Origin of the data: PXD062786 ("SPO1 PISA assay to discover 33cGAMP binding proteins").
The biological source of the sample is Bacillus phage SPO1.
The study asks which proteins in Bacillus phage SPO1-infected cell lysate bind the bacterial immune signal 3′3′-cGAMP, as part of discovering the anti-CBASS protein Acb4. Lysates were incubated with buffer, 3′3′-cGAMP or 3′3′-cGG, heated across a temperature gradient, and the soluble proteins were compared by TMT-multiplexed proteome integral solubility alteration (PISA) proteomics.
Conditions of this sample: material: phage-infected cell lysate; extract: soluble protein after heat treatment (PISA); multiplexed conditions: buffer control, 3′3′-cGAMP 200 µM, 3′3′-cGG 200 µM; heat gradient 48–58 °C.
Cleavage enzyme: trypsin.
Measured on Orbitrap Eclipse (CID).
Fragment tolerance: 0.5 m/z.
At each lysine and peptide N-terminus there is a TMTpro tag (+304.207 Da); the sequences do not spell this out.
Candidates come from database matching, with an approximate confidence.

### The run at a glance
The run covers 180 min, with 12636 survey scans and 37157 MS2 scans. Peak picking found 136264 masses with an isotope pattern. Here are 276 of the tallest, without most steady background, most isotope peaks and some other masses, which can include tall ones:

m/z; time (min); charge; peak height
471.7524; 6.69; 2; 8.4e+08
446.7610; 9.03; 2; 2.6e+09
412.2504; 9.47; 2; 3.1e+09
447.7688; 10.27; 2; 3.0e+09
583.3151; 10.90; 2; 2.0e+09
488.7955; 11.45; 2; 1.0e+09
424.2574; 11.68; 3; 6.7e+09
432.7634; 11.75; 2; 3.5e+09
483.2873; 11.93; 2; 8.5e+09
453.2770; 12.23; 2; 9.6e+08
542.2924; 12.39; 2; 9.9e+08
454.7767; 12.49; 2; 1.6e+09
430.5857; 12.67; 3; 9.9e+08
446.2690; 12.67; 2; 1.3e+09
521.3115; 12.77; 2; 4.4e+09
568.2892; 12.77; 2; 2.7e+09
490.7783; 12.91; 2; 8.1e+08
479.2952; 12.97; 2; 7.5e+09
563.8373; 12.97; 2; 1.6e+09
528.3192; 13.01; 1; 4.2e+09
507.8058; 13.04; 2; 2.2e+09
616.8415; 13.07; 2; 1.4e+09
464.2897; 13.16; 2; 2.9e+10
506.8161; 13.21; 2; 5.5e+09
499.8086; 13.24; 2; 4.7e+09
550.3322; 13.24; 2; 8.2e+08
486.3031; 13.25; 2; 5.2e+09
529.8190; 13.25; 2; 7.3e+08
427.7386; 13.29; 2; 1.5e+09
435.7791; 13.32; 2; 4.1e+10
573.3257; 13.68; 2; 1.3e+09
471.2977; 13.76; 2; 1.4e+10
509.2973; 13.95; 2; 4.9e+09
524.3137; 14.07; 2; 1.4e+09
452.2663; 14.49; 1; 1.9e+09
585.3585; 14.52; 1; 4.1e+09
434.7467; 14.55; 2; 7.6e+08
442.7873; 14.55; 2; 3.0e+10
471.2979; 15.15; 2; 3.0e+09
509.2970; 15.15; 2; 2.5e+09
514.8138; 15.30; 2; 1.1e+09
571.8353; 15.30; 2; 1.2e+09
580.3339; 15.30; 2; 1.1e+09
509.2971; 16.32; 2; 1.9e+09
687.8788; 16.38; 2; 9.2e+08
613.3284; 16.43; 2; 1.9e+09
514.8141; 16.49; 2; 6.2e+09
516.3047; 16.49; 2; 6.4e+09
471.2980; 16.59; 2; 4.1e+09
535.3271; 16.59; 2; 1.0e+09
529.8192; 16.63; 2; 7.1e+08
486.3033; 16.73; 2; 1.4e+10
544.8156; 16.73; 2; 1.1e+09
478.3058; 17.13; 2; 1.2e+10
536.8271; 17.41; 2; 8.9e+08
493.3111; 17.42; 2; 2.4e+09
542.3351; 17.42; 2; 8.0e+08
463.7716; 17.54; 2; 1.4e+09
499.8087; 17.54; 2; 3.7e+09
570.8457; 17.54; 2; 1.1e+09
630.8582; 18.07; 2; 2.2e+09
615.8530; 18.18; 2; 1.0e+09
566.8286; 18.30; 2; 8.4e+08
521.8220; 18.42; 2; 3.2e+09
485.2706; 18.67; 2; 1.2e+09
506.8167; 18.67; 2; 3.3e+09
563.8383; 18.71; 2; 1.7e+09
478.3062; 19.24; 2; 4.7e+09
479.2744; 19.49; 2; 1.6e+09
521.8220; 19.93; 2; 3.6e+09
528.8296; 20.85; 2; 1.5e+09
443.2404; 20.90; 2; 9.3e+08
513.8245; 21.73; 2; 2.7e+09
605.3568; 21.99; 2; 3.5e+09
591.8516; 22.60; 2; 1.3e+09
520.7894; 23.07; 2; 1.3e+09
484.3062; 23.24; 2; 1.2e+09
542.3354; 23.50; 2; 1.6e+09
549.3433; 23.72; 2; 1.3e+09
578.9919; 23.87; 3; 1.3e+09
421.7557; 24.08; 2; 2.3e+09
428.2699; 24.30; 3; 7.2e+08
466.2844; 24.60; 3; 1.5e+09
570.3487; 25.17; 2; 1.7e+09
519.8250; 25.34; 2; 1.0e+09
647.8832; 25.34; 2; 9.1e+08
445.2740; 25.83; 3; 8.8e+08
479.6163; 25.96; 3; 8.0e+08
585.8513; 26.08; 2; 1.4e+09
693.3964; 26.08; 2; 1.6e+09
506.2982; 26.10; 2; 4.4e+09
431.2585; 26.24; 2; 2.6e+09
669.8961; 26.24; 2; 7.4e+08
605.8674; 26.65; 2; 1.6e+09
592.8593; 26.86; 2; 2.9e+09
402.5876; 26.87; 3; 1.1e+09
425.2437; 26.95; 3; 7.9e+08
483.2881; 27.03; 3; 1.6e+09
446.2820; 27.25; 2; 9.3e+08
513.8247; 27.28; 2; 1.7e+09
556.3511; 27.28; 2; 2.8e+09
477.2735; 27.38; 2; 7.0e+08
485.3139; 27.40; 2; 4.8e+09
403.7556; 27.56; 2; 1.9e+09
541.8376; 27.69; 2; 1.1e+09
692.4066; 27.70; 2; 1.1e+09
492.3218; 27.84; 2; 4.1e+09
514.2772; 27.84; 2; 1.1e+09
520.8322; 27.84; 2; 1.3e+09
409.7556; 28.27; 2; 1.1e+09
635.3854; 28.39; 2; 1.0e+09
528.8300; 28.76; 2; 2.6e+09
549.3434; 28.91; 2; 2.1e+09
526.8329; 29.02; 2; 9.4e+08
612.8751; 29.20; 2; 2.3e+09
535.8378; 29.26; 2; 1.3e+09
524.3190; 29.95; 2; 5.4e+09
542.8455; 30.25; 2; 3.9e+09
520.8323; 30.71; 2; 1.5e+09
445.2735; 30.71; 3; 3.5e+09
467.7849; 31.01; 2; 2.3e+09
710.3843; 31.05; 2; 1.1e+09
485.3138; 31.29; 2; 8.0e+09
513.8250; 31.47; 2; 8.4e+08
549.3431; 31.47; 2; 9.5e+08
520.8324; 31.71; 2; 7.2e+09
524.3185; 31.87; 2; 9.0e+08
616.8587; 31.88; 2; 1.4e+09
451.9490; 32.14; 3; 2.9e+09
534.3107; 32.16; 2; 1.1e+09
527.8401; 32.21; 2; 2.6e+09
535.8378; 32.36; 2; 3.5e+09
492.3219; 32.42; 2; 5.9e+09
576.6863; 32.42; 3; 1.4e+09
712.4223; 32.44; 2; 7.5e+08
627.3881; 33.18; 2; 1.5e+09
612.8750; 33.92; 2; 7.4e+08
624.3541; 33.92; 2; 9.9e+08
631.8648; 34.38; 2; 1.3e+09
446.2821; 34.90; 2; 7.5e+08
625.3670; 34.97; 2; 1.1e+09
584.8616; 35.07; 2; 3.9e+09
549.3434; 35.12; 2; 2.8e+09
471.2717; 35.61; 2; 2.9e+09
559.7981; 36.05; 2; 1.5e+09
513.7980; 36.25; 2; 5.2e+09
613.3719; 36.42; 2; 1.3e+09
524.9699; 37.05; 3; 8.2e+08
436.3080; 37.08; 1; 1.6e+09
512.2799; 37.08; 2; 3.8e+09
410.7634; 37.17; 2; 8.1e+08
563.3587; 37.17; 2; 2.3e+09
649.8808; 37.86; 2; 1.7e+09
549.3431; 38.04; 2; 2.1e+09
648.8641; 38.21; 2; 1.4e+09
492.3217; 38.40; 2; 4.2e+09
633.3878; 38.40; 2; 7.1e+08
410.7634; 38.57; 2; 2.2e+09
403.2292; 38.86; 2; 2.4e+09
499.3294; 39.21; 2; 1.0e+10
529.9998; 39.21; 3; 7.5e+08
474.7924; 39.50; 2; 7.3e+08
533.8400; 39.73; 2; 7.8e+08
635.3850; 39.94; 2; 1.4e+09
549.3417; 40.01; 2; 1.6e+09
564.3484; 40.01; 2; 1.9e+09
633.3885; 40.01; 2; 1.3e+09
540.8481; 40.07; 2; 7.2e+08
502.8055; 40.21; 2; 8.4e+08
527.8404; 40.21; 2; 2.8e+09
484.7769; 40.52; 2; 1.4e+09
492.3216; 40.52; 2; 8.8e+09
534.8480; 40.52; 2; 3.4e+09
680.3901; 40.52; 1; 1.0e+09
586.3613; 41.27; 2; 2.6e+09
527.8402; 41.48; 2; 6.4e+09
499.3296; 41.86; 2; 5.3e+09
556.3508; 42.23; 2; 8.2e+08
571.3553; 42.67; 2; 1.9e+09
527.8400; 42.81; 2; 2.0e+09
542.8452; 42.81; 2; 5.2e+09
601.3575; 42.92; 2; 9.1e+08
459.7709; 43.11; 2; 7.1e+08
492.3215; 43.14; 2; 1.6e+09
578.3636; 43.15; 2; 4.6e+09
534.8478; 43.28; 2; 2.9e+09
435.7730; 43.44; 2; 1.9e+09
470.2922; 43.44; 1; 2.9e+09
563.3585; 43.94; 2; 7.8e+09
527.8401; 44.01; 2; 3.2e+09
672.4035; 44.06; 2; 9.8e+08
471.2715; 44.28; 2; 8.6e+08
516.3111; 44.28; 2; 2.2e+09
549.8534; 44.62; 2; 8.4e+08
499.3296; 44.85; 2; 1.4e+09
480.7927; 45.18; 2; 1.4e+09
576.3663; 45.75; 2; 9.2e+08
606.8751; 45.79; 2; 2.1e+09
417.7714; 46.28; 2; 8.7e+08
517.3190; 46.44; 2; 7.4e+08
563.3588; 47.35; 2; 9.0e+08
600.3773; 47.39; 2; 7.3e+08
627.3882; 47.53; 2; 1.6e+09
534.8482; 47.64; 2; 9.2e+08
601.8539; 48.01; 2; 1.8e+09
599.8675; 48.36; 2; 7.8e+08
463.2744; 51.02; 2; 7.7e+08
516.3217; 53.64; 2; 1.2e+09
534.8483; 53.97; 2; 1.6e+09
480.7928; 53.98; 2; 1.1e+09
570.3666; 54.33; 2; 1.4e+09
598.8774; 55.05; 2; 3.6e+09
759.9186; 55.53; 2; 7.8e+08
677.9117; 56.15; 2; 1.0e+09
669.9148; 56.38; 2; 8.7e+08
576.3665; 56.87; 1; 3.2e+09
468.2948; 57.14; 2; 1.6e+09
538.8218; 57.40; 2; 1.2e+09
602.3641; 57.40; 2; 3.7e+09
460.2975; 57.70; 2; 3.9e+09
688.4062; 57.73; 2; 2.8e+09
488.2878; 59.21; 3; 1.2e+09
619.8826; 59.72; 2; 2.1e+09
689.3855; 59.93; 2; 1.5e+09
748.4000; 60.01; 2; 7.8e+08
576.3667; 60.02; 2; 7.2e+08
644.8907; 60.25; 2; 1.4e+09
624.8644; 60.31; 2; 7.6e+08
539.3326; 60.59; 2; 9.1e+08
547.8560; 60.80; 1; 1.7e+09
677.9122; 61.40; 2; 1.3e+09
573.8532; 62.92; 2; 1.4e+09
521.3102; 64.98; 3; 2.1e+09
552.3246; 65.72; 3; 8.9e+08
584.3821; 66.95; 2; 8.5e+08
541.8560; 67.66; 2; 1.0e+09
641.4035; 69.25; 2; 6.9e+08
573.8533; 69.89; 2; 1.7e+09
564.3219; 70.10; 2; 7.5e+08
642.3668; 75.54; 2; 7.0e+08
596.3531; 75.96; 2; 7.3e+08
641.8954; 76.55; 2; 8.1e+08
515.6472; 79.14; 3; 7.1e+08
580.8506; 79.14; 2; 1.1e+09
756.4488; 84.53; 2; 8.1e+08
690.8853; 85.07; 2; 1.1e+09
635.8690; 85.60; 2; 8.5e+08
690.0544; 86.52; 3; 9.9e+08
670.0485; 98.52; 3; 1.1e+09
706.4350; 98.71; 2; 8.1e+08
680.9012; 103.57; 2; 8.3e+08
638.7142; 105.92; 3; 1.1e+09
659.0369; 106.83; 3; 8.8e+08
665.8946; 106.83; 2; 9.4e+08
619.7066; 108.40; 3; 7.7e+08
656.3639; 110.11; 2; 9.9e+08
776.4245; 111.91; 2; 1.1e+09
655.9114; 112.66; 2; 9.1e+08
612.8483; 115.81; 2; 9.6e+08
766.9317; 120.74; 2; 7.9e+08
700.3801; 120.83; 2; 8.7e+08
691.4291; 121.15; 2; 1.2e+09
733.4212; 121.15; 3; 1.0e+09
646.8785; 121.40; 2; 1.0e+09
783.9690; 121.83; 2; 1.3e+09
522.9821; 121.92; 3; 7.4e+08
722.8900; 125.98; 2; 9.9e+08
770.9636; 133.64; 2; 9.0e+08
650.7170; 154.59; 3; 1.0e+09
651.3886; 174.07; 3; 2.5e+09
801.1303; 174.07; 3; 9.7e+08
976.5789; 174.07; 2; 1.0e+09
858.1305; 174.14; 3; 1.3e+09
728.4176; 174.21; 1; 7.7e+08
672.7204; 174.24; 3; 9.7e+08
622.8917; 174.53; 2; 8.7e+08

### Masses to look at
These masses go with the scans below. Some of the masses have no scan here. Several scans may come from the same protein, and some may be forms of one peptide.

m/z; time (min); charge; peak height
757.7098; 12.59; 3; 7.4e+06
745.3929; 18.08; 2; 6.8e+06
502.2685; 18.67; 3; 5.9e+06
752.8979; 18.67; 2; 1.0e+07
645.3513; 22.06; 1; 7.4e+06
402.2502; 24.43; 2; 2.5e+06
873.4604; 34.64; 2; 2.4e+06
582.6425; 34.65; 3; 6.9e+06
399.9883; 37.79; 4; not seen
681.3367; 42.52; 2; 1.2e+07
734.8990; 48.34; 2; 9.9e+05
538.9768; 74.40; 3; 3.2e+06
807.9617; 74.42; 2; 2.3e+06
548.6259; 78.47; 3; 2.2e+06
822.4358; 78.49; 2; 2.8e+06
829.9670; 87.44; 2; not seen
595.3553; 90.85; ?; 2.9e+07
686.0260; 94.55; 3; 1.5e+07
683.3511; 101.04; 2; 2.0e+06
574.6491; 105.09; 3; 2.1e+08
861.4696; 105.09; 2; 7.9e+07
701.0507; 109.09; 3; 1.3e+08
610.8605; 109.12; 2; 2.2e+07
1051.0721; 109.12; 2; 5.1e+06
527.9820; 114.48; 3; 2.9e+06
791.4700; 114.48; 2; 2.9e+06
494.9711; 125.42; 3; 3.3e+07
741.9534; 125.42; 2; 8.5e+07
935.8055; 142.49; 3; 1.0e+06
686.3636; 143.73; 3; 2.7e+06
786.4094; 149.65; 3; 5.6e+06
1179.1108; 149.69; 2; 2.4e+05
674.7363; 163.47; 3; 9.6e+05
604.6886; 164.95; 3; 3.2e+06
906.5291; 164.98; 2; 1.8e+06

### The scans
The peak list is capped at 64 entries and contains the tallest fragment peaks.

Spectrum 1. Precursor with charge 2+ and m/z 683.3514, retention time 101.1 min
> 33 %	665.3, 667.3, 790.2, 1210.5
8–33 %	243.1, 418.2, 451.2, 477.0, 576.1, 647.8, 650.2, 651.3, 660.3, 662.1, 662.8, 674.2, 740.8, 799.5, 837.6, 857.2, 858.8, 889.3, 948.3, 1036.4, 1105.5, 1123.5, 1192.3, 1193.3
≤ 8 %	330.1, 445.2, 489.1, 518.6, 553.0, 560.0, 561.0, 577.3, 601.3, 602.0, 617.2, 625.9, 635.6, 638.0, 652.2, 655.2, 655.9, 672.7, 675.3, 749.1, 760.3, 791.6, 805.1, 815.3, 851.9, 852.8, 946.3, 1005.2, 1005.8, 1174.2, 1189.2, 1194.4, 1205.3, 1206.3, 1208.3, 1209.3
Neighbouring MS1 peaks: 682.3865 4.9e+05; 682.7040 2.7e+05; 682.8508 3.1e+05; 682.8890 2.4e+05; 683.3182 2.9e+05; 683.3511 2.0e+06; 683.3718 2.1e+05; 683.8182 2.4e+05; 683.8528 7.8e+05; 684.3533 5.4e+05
Peaks accounted for: y2+ (243.1) | y3+ (330.1) | y4+ (477.0) | y5+ (576.1) | y9+ (948.3) | b1+ (418.2) | b2+ (489.1) | b5+ (790.2) | b6+ (889.3) | b7+ (1036.4) | b8+ (1123.5) | b9+ (1210.5) | b8-H2O+ (1105.5) | p-H2O++ (674.2) | y5+ M+1 (577.3)
Proposed peptide: IAADDVFSSH
ID confidence: 99%
Other candidates: none in contention

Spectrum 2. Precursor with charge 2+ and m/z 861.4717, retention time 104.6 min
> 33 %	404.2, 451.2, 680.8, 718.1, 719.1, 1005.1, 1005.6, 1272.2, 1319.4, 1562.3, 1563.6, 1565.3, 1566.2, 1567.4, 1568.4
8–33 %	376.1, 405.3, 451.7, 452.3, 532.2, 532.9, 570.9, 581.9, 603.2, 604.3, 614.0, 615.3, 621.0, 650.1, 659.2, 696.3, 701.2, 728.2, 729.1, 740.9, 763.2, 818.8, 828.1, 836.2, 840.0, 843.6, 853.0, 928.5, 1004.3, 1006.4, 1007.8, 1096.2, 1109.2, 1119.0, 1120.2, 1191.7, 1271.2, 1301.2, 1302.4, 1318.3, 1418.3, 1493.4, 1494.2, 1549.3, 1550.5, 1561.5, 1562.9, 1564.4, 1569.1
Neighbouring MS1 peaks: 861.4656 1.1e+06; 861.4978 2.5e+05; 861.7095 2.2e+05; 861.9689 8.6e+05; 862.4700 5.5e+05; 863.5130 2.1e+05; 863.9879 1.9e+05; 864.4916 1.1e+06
Peaks accounted for: y1+ (451.2) | y2+ (614.0) | y3+ (728.2) | y5+ (1004.3) | y8+ (1318.3) | b1+ (404.2) | b2+ (532.2) | b3+ (603.2) | b4+ (718.1) | b8+ (1271.2) | b4-NH3+ (701.2) | a1+ (376.1) | b1+ M+1 (405.3) | y3+ M+1 (729.1)
Proposed peptide: VQADFENYK
ID confidence: 98%
Other candidates: none in contention

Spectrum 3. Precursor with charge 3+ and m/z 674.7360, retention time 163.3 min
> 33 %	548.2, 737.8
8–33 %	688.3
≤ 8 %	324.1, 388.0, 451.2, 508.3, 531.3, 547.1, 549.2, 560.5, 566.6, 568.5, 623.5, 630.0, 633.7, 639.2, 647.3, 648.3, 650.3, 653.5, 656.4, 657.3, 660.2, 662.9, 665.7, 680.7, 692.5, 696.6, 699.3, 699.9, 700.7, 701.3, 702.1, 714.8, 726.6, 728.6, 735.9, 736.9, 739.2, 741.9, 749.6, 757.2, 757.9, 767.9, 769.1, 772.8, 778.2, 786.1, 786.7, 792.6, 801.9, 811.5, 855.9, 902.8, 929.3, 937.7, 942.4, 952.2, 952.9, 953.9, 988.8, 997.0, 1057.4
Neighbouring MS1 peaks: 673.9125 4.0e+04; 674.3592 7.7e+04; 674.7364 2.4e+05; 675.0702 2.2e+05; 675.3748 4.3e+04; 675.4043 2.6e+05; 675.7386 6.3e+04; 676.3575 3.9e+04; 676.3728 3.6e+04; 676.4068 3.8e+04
Peaks accounted for: y1+ (451.2) | y2+ (548.2) | b11++ (737.8) | y2+ M+1 (549.2)
Proposed peptide: LIVGTTDELEVPK
ID confidence: 90%
Other candidates: none in contention
Source protein: Gp21.95 (21.95, B6V2S9)

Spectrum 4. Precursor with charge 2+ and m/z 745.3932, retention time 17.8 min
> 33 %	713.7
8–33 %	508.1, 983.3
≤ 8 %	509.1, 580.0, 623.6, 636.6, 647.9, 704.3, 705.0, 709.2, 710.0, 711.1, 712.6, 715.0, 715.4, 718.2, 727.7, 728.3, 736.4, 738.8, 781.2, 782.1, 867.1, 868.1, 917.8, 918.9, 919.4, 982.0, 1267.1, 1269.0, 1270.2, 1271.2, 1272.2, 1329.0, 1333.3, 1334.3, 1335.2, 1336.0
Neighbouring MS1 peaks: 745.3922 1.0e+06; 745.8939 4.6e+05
Peaks accounted for: y2+ (508.1) | y5+ (781.2) | y2+ M+1 (509.1) | y5+ M+1 (782.1)
Proposed peptide: M(+15.99)QEASN(+0.98)GK
ID confidence: 65%
Other candidates: anything else (35%)

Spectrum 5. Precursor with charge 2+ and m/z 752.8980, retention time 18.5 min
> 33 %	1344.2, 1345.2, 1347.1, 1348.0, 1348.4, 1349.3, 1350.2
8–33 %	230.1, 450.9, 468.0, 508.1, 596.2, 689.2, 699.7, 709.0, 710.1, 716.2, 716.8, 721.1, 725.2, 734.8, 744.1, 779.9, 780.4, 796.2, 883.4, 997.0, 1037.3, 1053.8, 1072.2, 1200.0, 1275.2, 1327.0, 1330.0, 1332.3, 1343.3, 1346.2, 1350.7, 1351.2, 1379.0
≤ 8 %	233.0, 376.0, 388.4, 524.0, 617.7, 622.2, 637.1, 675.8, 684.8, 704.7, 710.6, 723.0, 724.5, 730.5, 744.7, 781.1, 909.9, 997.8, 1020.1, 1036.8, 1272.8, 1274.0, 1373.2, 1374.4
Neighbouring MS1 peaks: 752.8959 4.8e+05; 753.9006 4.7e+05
Peaks accounted for: y2+ (508.1) | y3+ (622.2) | y5+ (780.4) | b1+ (468.0) | b2+ (596.2) | b3+ (725.2) | b4+ (796.2) | y7+ or b7-NH3+ (1037.3)
Proposed peptide: M(+31.99)QEASNGK
ID confidence: 90%
Other candidates: none in contention

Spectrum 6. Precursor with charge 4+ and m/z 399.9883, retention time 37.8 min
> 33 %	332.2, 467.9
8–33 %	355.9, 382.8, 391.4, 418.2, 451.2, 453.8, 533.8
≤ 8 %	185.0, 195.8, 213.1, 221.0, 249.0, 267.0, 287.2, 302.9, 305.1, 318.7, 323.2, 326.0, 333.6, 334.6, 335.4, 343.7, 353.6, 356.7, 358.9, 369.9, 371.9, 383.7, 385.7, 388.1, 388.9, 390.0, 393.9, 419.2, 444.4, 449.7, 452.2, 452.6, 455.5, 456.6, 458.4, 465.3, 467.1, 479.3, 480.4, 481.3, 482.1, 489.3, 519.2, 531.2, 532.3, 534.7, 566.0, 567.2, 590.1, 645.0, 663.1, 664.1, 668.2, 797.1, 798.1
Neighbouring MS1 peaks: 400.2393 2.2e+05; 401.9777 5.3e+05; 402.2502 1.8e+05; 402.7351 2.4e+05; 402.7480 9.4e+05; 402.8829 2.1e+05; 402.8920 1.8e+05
Peaks accounted for: y1+ (451.2) | y3+ (663.1) | y3++ (332.2) | y5++ (465.3) | y6++ (533.8) | b1+ (418.2) | b2+ (531.2) | b3+ (668.2) | b3++ (334.6) | b5++ (467.9) | b7+++ (382.8) | y4-H2O++ (391.4) | b1+ M+1 (419.2) | y1+ M+1 (452.2) | b2+ M+1 (532.3) | y3+ M+1 (664.1)
Proposed peptide: IIHEHPDK
ID confidence: 99%
Other candidates: none in contention

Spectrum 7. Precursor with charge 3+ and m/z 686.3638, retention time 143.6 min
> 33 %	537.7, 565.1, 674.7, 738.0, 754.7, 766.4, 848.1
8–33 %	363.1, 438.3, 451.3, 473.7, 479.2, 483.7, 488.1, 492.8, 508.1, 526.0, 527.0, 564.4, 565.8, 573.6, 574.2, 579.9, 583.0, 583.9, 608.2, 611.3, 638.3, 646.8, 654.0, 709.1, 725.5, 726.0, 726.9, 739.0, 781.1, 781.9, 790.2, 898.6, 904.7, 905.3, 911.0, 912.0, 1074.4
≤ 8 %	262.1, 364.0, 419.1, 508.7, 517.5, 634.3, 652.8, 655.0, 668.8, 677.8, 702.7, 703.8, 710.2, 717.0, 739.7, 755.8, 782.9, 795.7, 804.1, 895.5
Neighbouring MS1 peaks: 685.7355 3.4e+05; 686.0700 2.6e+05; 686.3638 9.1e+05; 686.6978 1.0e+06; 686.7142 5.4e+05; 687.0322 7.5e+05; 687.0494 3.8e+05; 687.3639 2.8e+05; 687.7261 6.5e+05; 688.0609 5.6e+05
Peaks accounted for: y2+ (262.1) | y3+ (363.1) | y4+ (526.0) | y5+ (583.0) | y6+ (654.0) | y8+ (911.0) | b8++ (573.6) | b9++ (638.3) | b11++ (738.0) | b12++ (766.4) | b13++ (848.1) | b14++ (898.6) | y4-H2O+ (508.1) | y13-H2O++ (703.8) | b8-H2O++ or y5-H2O+ (565.1) | y4+ M+1 (527.0) | y6+ M+1 (655.0)
Proposed peptide: TNLLEASIEQAGYTSR
ID confidence: 90%
Other candidates: none in contention

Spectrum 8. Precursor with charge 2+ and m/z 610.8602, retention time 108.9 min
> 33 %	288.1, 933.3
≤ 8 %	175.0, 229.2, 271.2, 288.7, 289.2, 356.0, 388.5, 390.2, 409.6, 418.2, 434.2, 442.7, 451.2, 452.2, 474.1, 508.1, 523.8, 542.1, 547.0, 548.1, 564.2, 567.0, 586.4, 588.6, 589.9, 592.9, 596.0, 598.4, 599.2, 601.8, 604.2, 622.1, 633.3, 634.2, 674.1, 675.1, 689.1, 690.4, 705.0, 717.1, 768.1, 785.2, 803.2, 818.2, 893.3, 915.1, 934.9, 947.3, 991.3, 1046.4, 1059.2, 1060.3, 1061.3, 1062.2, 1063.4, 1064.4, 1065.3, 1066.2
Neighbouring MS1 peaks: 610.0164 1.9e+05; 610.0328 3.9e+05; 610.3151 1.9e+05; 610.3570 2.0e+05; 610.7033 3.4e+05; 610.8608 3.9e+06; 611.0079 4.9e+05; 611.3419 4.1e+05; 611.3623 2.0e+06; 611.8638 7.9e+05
Peaks accounted for: y2+ (288.1) | y6+ (674.1) | y7+ (803.2) | b1+ (418.2) | b2+ (547.0) | b4+ (717.1) | b5+ (818.2) | b6+ (933.3) | b7+ (1046.4) | y7-H2O+ (785.2) | p-H2O++ (601.8) | b2+ M+1 (548.1) | y6+ M+1 (675.1)
Proposed peptide: IEGITDLR
ID confidence: 98%
Other candidates: none in contention

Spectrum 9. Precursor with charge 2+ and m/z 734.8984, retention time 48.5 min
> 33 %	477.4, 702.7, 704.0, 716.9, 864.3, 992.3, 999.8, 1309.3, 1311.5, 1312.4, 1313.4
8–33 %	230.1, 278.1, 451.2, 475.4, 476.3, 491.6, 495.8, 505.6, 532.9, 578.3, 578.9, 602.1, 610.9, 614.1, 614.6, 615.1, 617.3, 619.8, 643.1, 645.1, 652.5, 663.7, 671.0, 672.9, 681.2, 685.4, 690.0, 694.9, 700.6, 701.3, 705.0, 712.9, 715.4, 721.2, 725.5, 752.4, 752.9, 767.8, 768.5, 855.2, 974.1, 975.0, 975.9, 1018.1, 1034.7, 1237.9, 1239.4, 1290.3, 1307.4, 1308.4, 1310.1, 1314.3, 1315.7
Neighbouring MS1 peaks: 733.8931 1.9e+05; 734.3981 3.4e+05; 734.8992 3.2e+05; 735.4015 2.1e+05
Peaks accounted for: y1+ (451.2) | y2+ (614.1) | y3+ (701.3) | y4+ (864.3) | y5+ (992.3) | b5+ (855.2) | p-H2O++ (725.5)
Proposed peptide: GDQYSYK
ID confidence: 90%
Other candidates: none in contention
Source protein: Gp21.95 (21.95, B6V2S9)

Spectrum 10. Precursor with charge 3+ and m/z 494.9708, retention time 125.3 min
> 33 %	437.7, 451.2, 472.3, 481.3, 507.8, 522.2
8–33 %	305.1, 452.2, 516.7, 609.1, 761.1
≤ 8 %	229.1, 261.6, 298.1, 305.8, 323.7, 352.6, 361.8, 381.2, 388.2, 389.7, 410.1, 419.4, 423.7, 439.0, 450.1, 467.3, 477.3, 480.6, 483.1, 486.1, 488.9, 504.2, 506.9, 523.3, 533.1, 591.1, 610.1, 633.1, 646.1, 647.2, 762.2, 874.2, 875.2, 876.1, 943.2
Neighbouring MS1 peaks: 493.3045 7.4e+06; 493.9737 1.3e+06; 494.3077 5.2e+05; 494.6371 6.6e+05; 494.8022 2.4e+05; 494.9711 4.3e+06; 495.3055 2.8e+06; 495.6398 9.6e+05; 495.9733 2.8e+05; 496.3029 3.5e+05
Peaks accounted for: y1+ (451.2) | y2+ (522.2) | y3+ (609.1) | y3++ (305.1) | y4++ (361.8) | b2+ (533.1) | b3+ (646.1) | b4+ (761.1) | b4++ (381.2) | b5+ (874.2) | b5++ (437.7) | b6++ (481.3) | b7++ (516.7) | y3-H2O+ (591.1) | b6-H2O++ (472.3) | b7-H2O++ (507.8) | p-H2O+++ (488.9) | y1+ M+1 (452.2) | y2+ M+1 (523.3) | y3+ M+1 (610.1) | b3+ M+1 (647.2) | b4+ M+1 (762.2) | b5+ M+1 (875.2)
Proposed peptide: DIIDISAK
ID confidence: 99%
Other candidates: none in contention

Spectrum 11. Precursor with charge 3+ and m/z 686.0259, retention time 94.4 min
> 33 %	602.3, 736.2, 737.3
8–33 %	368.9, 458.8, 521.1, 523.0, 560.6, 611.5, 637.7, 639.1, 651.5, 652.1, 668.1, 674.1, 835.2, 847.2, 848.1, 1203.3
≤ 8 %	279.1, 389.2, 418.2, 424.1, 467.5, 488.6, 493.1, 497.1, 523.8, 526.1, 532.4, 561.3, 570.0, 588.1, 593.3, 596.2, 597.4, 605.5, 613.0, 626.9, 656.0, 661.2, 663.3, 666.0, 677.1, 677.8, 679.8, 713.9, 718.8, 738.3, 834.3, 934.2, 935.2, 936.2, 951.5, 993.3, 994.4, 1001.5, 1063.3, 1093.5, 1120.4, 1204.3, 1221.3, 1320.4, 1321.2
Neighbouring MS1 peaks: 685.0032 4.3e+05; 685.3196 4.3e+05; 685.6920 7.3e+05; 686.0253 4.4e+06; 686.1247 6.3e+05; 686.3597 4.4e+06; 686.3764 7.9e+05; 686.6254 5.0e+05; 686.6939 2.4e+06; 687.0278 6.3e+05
Peaks accounted for: y4+ (526.1) | y5+ (639.1) | y6+ (736.2) | y7+ (835.2) | y7++ (418.2) | y9+ (993.3) | y9++ (497.1) | b2+ (521.1) | b4+ (847.2) | b5+ (934.2) | b6+ (1063.3) | b7+ (1120.4) | b7++ (560.6) | b8+ (1221.3) | b8++ (611.5) | b9+ (1320.4) | b12++ (834.3) | b8-H2O+ (1203.3) | b8-H2O++ (602.3) | b9-H2O++ (651.5) | a2+ (493.1) | y6++ or y10-H2O+++ (368.9) | y6+ M+1 (737.3) | b4+ M+1 (848.1) | b5+ M+1 (935.2) | y9+ M+1 (994.4) | b8-H2O+ M+1 (1204.3) | b9+ M+1 (1321.2)
Proposed peptide: SEYYSEGTVPLHTLR
ID confidence: 99%
Other candidates: none in contention

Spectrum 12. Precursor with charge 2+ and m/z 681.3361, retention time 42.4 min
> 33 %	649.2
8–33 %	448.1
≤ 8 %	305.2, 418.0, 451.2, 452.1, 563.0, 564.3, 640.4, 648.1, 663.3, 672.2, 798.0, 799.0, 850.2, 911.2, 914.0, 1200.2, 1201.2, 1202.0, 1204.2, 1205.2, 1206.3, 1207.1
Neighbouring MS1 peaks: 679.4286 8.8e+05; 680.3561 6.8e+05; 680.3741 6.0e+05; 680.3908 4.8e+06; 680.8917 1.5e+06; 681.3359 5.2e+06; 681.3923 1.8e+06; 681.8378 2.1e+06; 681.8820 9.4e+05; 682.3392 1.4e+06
Peaks accounted for: y4+ (448.1) | b1+ (452.1) | b5+ (914.0) | p-H2O++ (672.2)
Proposed peptide: FM(+15.99)AEDSSVR
ID confidence: 90%
Other candidates: none in contention

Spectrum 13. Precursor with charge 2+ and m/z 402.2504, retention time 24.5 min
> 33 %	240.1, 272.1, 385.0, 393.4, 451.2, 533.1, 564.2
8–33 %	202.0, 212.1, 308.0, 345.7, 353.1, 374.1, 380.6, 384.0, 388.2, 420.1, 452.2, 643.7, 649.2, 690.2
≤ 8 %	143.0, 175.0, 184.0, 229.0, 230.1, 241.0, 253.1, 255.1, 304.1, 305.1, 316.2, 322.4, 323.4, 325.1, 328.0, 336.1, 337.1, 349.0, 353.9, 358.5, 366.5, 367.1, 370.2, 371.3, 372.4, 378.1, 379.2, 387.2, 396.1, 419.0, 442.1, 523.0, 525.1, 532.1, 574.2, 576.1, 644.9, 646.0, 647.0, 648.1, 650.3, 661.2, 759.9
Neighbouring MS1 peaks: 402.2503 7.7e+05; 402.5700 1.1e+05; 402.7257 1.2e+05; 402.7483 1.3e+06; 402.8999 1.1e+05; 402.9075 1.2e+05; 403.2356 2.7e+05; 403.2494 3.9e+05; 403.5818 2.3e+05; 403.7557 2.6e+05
Peaks accounted for: none made
Proposed peptide: none found

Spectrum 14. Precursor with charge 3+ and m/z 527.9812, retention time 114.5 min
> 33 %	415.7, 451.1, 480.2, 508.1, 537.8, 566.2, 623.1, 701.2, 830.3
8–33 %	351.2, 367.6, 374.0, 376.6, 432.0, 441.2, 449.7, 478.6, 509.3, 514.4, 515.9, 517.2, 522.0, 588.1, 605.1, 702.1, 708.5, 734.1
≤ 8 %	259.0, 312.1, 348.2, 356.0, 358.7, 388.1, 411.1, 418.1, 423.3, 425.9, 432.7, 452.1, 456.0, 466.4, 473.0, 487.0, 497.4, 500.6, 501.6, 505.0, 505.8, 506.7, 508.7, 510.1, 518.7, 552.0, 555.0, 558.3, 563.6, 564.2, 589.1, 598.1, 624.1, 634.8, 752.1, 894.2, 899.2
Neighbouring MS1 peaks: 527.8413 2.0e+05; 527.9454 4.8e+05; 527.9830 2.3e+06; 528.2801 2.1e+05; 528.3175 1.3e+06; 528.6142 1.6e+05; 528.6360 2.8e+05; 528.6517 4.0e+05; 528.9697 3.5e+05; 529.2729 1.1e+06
Peaks accounted for: y1+ (451.1) | y2+ (508.1) | y3+ (623.1) | y4+ (752.1) | y4++ (376.6) | y5++ (441.2) | b1+ (418.1) | b3+ (588.1) | b4+ (701.2) | b4++ (351.2) | b5+ (830.3) | b5++ (415.7) | b6++ (480.2) | b7++ (537.8) | b8++ (566.2) | y3-H2O+ (605.1) | y4-H2O+ (734.1) | y4-H2O++ (367.6) | y5-H2O++ (432.0) | p-H2O+++ (522.0) | y1+ M+1 (452.1) | b3+ M+1 (589.1) | y3+ M+1 (624.1) | b4+ M+1 (702.1)
Proposed peptide: LVAIEEDGK
ID confidence: 99%
Other candidates: none in contention

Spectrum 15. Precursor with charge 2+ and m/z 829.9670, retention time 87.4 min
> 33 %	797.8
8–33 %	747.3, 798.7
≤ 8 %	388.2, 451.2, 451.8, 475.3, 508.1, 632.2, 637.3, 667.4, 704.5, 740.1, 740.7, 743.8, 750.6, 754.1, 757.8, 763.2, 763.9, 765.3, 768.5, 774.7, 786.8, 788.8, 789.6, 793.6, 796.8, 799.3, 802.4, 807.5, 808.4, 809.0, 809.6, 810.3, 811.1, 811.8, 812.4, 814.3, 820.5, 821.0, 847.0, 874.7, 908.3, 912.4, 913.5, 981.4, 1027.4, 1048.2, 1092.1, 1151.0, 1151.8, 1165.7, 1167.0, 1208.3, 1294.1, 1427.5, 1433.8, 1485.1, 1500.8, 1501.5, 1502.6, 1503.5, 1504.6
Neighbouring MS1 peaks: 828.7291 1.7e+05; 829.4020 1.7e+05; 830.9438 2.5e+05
Peaks accounted for: y1+ (451.2) | y5+ (765.3) | y6+ (912.4) | y7+ (1027.4) | b3+ (632.2) | b4+ (747.3) | b9+ (1208.3) | y6+ M+1 (913.5)
Proposed peptide: TILDM(+15.99)GGAEK
ID confidence: 90%
Other candidates: none in contention

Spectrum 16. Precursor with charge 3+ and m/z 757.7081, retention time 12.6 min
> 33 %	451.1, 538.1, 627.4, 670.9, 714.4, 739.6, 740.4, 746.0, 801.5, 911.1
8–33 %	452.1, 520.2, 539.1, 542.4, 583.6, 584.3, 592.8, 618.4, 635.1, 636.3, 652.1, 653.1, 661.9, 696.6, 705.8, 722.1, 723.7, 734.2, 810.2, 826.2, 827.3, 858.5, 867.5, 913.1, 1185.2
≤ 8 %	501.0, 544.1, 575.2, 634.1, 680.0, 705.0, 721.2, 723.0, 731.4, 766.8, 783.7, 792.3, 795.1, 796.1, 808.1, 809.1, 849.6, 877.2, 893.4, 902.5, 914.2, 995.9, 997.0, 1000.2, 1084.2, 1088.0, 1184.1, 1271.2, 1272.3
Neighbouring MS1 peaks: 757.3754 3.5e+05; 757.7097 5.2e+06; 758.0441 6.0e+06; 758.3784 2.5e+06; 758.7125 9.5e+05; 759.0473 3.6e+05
Peaks accounted for: y1+ (451.1) | y2+ (538.1) | y3+ (652.1) | y4+ (739.6) | y5+ (826.2) | y6+ (913.1) | y7+ (1000.2) | y8++ (544.1) | b5+ (795.1) | b8++ (542.4) | b9++ (592.8) | b10+ (1271.2) | b10++ (636.3) | b12++ (723.7) | b13++ (766.8) | b14++ (810.2) | b16++ (911.1) | y3-NH3+ (635.1) | y4-H2O+ (721.2) | y4-NH3+ (722.1) | b9-H2O++ (583.6) | b10-H2O++ (627.4) | b11-H2O++ (670.9) | b12-H2O++ (714.4) | b14-H2O++ (801.5) | b15-H2O++ (858.5) | b2+ or y2-H2O+ (520.2) | b15++ or y15-H2O++ (867.5) | y1+ M+1 (452.1) | y2+ M+1 (539.1) | y4-NH3+ M+1 (723.0) | y5+ M+1 (827.3) | y6+ M+1 (914.2)
Proposed peptide: NTSSTSNSTSSSSSNSK
ID confidence: 99%
Other candidates: none in contention

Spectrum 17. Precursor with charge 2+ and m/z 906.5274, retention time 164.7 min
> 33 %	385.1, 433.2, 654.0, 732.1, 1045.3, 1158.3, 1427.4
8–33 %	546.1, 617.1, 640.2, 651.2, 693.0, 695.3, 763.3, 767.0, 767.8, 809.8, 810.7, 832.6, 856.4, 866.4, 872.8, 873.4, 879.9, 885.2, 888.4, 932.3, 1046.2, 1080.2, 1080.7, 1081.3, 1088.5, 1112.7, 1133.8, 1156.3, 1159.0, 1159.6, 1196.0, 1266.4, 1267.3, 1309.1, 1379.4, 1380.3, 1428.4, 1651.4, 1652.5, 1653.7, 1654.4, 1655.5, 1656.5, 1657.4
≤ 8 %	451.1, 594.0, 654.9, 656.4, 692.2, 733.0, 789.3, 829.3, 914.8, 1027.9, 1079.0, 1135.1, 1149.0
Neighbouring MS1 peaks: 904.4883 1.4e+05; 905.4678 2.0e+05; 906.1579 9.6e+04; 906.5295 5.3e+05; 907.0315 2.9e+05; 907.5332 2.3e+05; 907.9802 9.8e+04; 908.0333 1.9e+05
Peaks accounted for: y3+ (385.1) | y6+ (654.0) | y7+ (767.0) | y10+ (1080.2) | y12+ (1266.4) | y13+ (1379.4) | b1+ (433.2) | b2+ (546.1) | b3+ (617.1) | b4+ (732.1) | b6+ (932.3) | b7+ (1045.3) | b8+ (1158.3) | b11+ (1427.4) | y6+ M+1 (654.9) | b4+ M+1 (733.0) | y7+ M+1 (767.8) | b7+ M+1 (1046.2) | y12+ M+1 (1267.3) | y13+ M+1 (1380.3) | b11+ M+1 (1428.4)
Proposed peptide: QIADTVLLPGDPLR
ID confidence: 99%
Other candidates: none in contention

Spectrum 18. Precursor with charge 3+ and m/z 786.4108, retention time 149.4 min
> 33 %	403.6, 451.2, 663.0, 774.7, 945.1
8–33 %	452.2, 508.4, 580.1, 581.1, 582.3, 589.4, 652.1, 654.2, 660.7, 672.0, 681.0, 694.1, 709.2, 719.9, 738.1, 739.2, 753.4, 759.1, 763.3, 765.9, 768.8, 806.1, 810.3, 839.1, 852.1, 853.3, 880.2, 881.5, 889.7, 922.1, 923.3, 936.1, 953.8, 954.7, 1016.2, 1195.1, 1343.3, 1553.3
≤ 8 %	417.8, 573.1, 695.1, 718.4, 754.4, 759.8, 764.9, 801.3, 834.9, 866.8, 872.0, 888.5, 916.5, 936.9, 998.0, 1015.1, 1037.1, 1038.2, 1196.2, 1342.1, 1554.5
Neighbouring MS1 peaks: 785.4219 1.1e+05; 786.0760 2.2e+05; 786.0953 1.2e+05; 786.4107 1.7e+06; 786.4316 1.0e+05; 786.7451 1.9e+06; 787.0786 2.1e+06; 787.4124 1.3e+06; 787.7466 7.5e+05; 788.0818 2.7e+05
Peaks accounted for: y1+ (451.2) | y2+ (580.1) | y3+ (681.0) | y4+ (738.1) | y5+ (852.1) | y6+ (1015.1) | y6++ (508.4) | y9++ (660.7) | y10++ (718.4) | y11++ (774.7) | y14++ (945.1) | b3+ (694.1) | b5+ (922.1) | b6+ (1037.1) | b9++ (672.0) | b10++ (753.4) | b11++ (810.3) | b12++ (839.1) | b13++ (889.7) | b14++ (953.8) | y10-H2O++ (709.2) | y11-H2O++ (765.9) | b11-H2O++ (801.3) | y1+ M+1 (452.2) | y4+ M+1 (739.2)
Proposed peptide: YLIDLDGTM(+15.99)YNGTEK
ID confidence: 99%
Other candidates: none in contention

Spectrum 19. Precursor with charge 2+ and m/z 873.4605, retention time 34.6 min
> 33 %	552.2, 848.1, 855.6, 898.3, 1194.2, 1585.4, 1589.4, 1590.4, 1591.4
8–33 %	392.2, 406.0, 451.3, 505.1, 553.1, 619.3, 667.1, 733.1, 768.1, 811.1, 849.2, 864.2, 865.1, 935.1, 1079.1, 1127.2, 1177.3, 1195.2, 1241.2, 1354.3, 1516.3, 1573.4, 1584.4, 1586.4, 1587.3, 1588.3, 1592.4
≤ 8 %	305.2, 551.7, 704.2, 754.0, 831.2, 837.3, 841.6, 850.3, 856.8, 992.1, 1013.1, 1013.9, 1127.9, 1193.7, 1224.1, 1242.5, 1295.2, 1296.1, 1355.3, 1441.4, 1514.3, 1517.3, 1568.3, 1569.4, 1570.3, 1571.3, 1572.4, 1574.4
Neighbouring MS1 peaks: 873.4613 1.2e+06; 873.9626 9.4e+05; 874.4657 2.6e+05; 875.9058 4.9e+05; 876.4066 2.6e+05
Peaks accounted for: y1+ (451.3) | y2+ (552.2) | y3+ (667.1) | y4+ (754.0) | y5+ (811.1) | y5++ (406.0) | y6+ (898.3) | y7+ (1013.1) | y8+ (1127.2) | y9+ (1241.2) | y10+ (1354.3) | b1+ (392.2) | b2+ (505.1) | b3+ (619.3) | b4+ (733.1) | b5+ (848.1) | b6+ (935.1) | b7+ (992.1) | b8+ (1079.1) | b9+ (1194.2) | b10+ (1295.2) | b5-NH3+ (831.2) | b9-NH3+ (1177.3) | p-H2O++ (864.2) | y2+ M+1 (553.1) | b5+ M+1 (849.2) | y7+ M+1 (1013.9) | b9+ M+1 (1195.2) | b10+ M+1 (1296.1) | y10+ M+1 (1355.3)
Proposed peptide: SLNNDSGSDTK
ID confidence: 99%
Other candidates: none in contention

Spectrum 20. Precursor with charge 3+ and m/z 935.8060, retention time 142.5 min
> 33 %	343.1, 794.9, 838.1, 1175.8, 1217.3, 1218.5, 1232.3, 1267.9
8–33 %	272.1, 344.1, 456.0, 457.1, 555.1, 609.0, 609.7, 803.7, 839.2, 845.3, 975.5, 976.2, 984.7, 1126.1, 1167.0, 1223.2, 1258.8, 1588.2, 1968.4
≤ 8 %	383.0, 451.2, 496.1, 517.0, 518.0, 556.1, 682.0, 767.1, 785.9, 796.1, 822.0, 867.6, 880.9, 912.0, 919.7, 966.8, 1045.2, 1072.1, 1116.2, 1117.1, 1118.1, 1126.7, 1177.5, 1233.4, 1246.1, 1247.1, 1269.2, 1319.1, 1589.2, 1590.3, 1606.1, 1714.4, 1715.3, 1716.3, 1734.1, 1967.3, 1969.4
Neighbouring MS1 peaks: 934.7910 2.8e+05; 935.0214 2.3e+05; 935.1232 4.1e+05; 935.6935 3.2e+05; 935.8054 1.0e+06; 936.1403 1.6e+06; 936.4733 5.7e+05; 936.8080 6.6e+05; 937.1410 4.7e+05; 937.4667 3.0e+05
Peaks accounted for: y2+ (272.1) | y3+ (343.1) | y4+ (456.0) | y5+ (555.1) | y8+ (838.1) | y12++ (682.0) | y14++ (794.9) | y15++ (845.3) | y16++ (880.9) | b2+ (517.0) | b4+ (767.1) | b6+ (1045.2) | b8+ (1217.3) | b11++ (803.7) | b14++ (984.7) | b17++ (1126.1) | b18++ (1175.8) | b19++ (1232.3) | b20++ (1267.9) | b14-H2O++ (975.5) | b19-H2O++ (1223.2) | b8++ or y6-NH3+ (609.0) | b18-NH3++ or b18-H2O++ (1167.0) | b20-H2O++ or b20-NH3++ (1258.8) | y5+ M+1 (556.1)
Proposed peptide: LVYSYDATPQYQSM(+15.99)PDAVIAPR
ID confidence: 99%
Other candidates: none in contention

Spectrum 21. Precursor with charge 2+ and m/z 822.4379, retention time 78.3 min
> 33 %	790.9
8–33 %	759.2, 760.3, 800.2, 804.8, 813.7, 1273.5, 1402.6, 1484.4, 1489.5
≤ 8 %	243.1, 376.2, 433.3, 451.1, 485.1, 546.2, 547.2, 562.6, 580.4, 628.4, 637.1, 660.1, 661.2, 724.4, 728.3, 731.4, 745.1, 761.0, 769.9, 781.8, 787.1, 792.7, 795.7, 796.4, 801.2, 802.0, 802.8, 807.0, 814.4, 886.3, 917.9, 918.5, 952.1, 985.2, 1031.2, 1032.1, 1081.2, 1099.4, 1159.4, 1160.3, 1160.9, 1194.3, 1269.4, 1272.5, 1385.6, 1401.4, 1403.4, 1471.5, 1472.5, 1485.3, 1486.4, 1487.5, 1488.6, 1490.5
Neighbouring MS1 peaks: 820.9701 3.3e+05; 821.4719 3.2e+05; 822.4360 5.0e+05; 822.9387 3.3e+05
Peaks accounted for: y2+ (243.1) | y4+ (485.1) | b1+ (376.2) | b3+ (546.2) | b4+ (660.1) | b5+ (759.2) | b8+ (1031.2) | b9+ (1159.4) | b10+ (1272.5) | b11+ (1401.4) | b12+ (1488.6) | b12-NH3+ (1471.5) | a5+ (731.4) | b12-NH3+ M+1 (1472.5)
Proposed peptide: AGLNVGTNQLESH
ID confidence: 90%
Other candidates: none in contention

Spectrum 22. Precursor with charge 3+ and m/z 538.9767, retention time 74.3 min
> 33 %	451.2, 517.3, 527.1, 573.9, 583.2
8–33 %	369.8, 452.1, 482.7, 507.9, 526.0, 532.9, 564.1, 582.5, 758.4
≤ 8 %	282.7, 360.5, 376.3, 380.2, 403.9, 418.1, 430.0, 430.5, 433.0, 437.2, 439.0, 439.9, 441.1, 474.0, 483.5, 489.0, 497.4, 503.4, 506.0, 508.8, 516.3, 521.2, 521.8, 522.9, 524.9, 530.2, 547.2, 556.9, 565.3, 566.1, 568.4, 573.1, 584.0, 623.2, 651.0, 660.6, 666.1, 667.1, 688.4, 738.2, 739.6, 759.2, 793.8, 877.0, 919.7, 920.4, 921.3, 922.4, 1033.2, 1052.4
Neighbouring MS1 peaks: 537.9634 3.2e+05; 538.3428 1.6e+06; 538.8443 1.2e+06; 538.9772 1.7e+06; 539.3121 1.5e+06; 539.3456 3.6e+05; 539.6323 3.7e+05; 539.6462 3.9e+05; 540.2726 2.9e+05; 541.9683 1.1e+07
Peaks accounted for: y1+ (451.2) | y2+ (564.1) | y4+ (738.2) | y4++ (369.8) | b1+ (418.1) | b6++ (482.7) | b8++ (583.2) | b7-H2O++ (517.3) | b8-H2O++ (573.9) | p-H2O+++ (532.9) | y1+ M+1 (452.1)
Proposed peptide: IENSESSLK
ID confidence: 98%
Other candidates: none in contention

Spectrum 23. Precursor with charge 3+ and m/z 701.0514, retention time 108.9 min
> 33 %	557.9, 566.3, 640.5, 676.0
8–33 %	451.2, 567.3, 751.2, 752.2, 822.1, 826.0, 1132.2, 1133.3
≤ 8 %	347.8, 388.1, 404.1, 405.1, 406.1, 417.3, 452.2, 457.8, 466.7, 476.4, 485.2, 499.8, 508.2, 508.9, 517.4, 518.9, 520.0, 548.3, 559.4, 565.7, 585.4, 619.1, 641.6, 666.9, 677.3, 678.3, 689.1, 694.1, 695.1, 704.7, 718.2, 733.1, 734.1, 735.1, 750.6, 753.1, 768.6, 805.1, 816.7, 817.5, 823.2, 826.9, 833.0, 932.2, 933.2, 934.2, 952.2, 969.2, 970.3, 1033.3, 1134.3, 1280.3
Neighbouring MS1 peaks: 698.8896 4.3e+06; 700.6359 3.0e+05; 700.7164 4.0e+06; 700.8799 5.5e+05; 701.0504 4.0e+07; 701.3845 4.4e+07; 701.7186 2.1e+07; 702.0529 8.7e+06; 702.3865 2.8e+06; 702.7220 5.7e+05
Peaks accounted for: y1+ (451.2) | y3+ (694.1) | y4+ (751.2) | y5+ (822.1) | y6+ (969.2) | y8++ (585.4) | b1+ (406.1) | b6+ (932.2) | b8+ (1132.2) | b9++ (640.5) | b13++ (826.0) | y4-NH3+ (734.1) | b8-H2O++ (557.9) | b8++ or y2+ (566.3) | y1+ M+1 (452.2) | y3+ M+1 (695.1) | y4-NH3+ M+1 (735.1) | y4+ M+1 (752.2) | y5+ M+1 (823.2) | b6+ M+1 (933.2) | y6+ M+1 (970.3)
Proposed peptide: TPDNTVTVFAGQDK
ID confidence: 99%
Other candidates: none in contention

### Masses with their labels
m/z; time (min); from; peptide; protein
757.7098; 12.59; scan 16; NTSSTSNSTSSSSSNSK; -
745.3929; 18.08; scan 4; M(+15.99)QEASN(+0.98)GK (uncertain); -
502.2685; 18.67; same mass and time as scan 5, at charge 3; M(+31.99)QEASNGK; -
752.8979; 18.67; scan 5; M(+31.99)QEASNGK; -
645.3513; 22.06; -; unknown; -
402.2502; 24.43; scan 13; unknown; -
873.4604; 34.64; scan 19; SLNNDSGSDTK; -
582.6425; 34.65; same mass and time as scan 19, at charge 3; SLNNDSGSDTK; -
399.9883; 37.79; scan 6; IIHEHPDK; -
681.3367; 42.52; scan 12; FM(+15.99)AEDSSVR; -
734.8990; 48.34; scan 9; GDQYSYK; Gp21.95 (B6V2S9)
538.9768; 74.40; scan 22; IENSESSLK; -
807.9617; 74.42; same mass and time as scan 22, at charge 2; IENSESSLK; -
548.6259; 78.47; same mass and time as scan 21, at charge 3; AGLNVGTNQLESH; -
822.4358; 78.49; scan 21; AGLNVGTNQLESH; -
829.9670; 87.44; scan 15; TILDM(+15.99)GGAEK; -
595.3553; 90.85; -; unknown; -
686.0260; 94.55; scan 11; SEYYSEGTVPLHTLR; -
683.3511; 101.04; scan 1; IAADDVFSSH; -
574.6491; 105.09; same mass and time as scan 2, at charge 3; VQADFENYK; -
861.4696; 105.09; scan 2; VQADFENYK; -
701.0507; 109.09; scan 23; TPDNTVTVFAGQDK; -
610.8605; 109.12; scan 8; IEGITDLR; -
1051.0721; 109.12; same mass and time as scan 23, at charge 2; TPDNTVTVFAGQDK; -
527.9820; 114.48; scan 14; LVAIEEDGK; -
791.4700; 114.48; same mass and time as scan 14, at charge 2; LVAIEEDGK; -
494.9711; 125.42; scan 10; DIIDISAK; -
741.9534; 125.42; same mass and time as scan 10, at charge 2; DIIDISAK; -
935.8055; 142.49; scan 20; LVYSYDATPQYQSM(+15.99)PDAVIAPR; -
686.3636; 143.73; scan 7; TNLLEASIEQAGYTSR; -
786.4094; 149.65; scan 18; YLIDLDGTM(+15.99)YNGTEK; -
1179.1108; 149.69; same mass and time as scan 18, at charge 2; YLIDLDGTM(+15.99)YNGTEK; -
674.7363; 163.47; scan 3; LIVGTTDELEVPK; Gp21.95 (B6V2S9)
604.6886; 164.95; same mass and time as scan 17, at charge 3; QIADTVLLPGDPLR; -
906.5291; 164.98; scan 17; QIADTVLLPGDPLR; -

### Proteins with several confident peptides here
- Scans 3 and 9: 2 peptides of Gp21.95 (21.95, B6V2S9). These scans cover residues 21-27 and 98-110 of its 344 residues.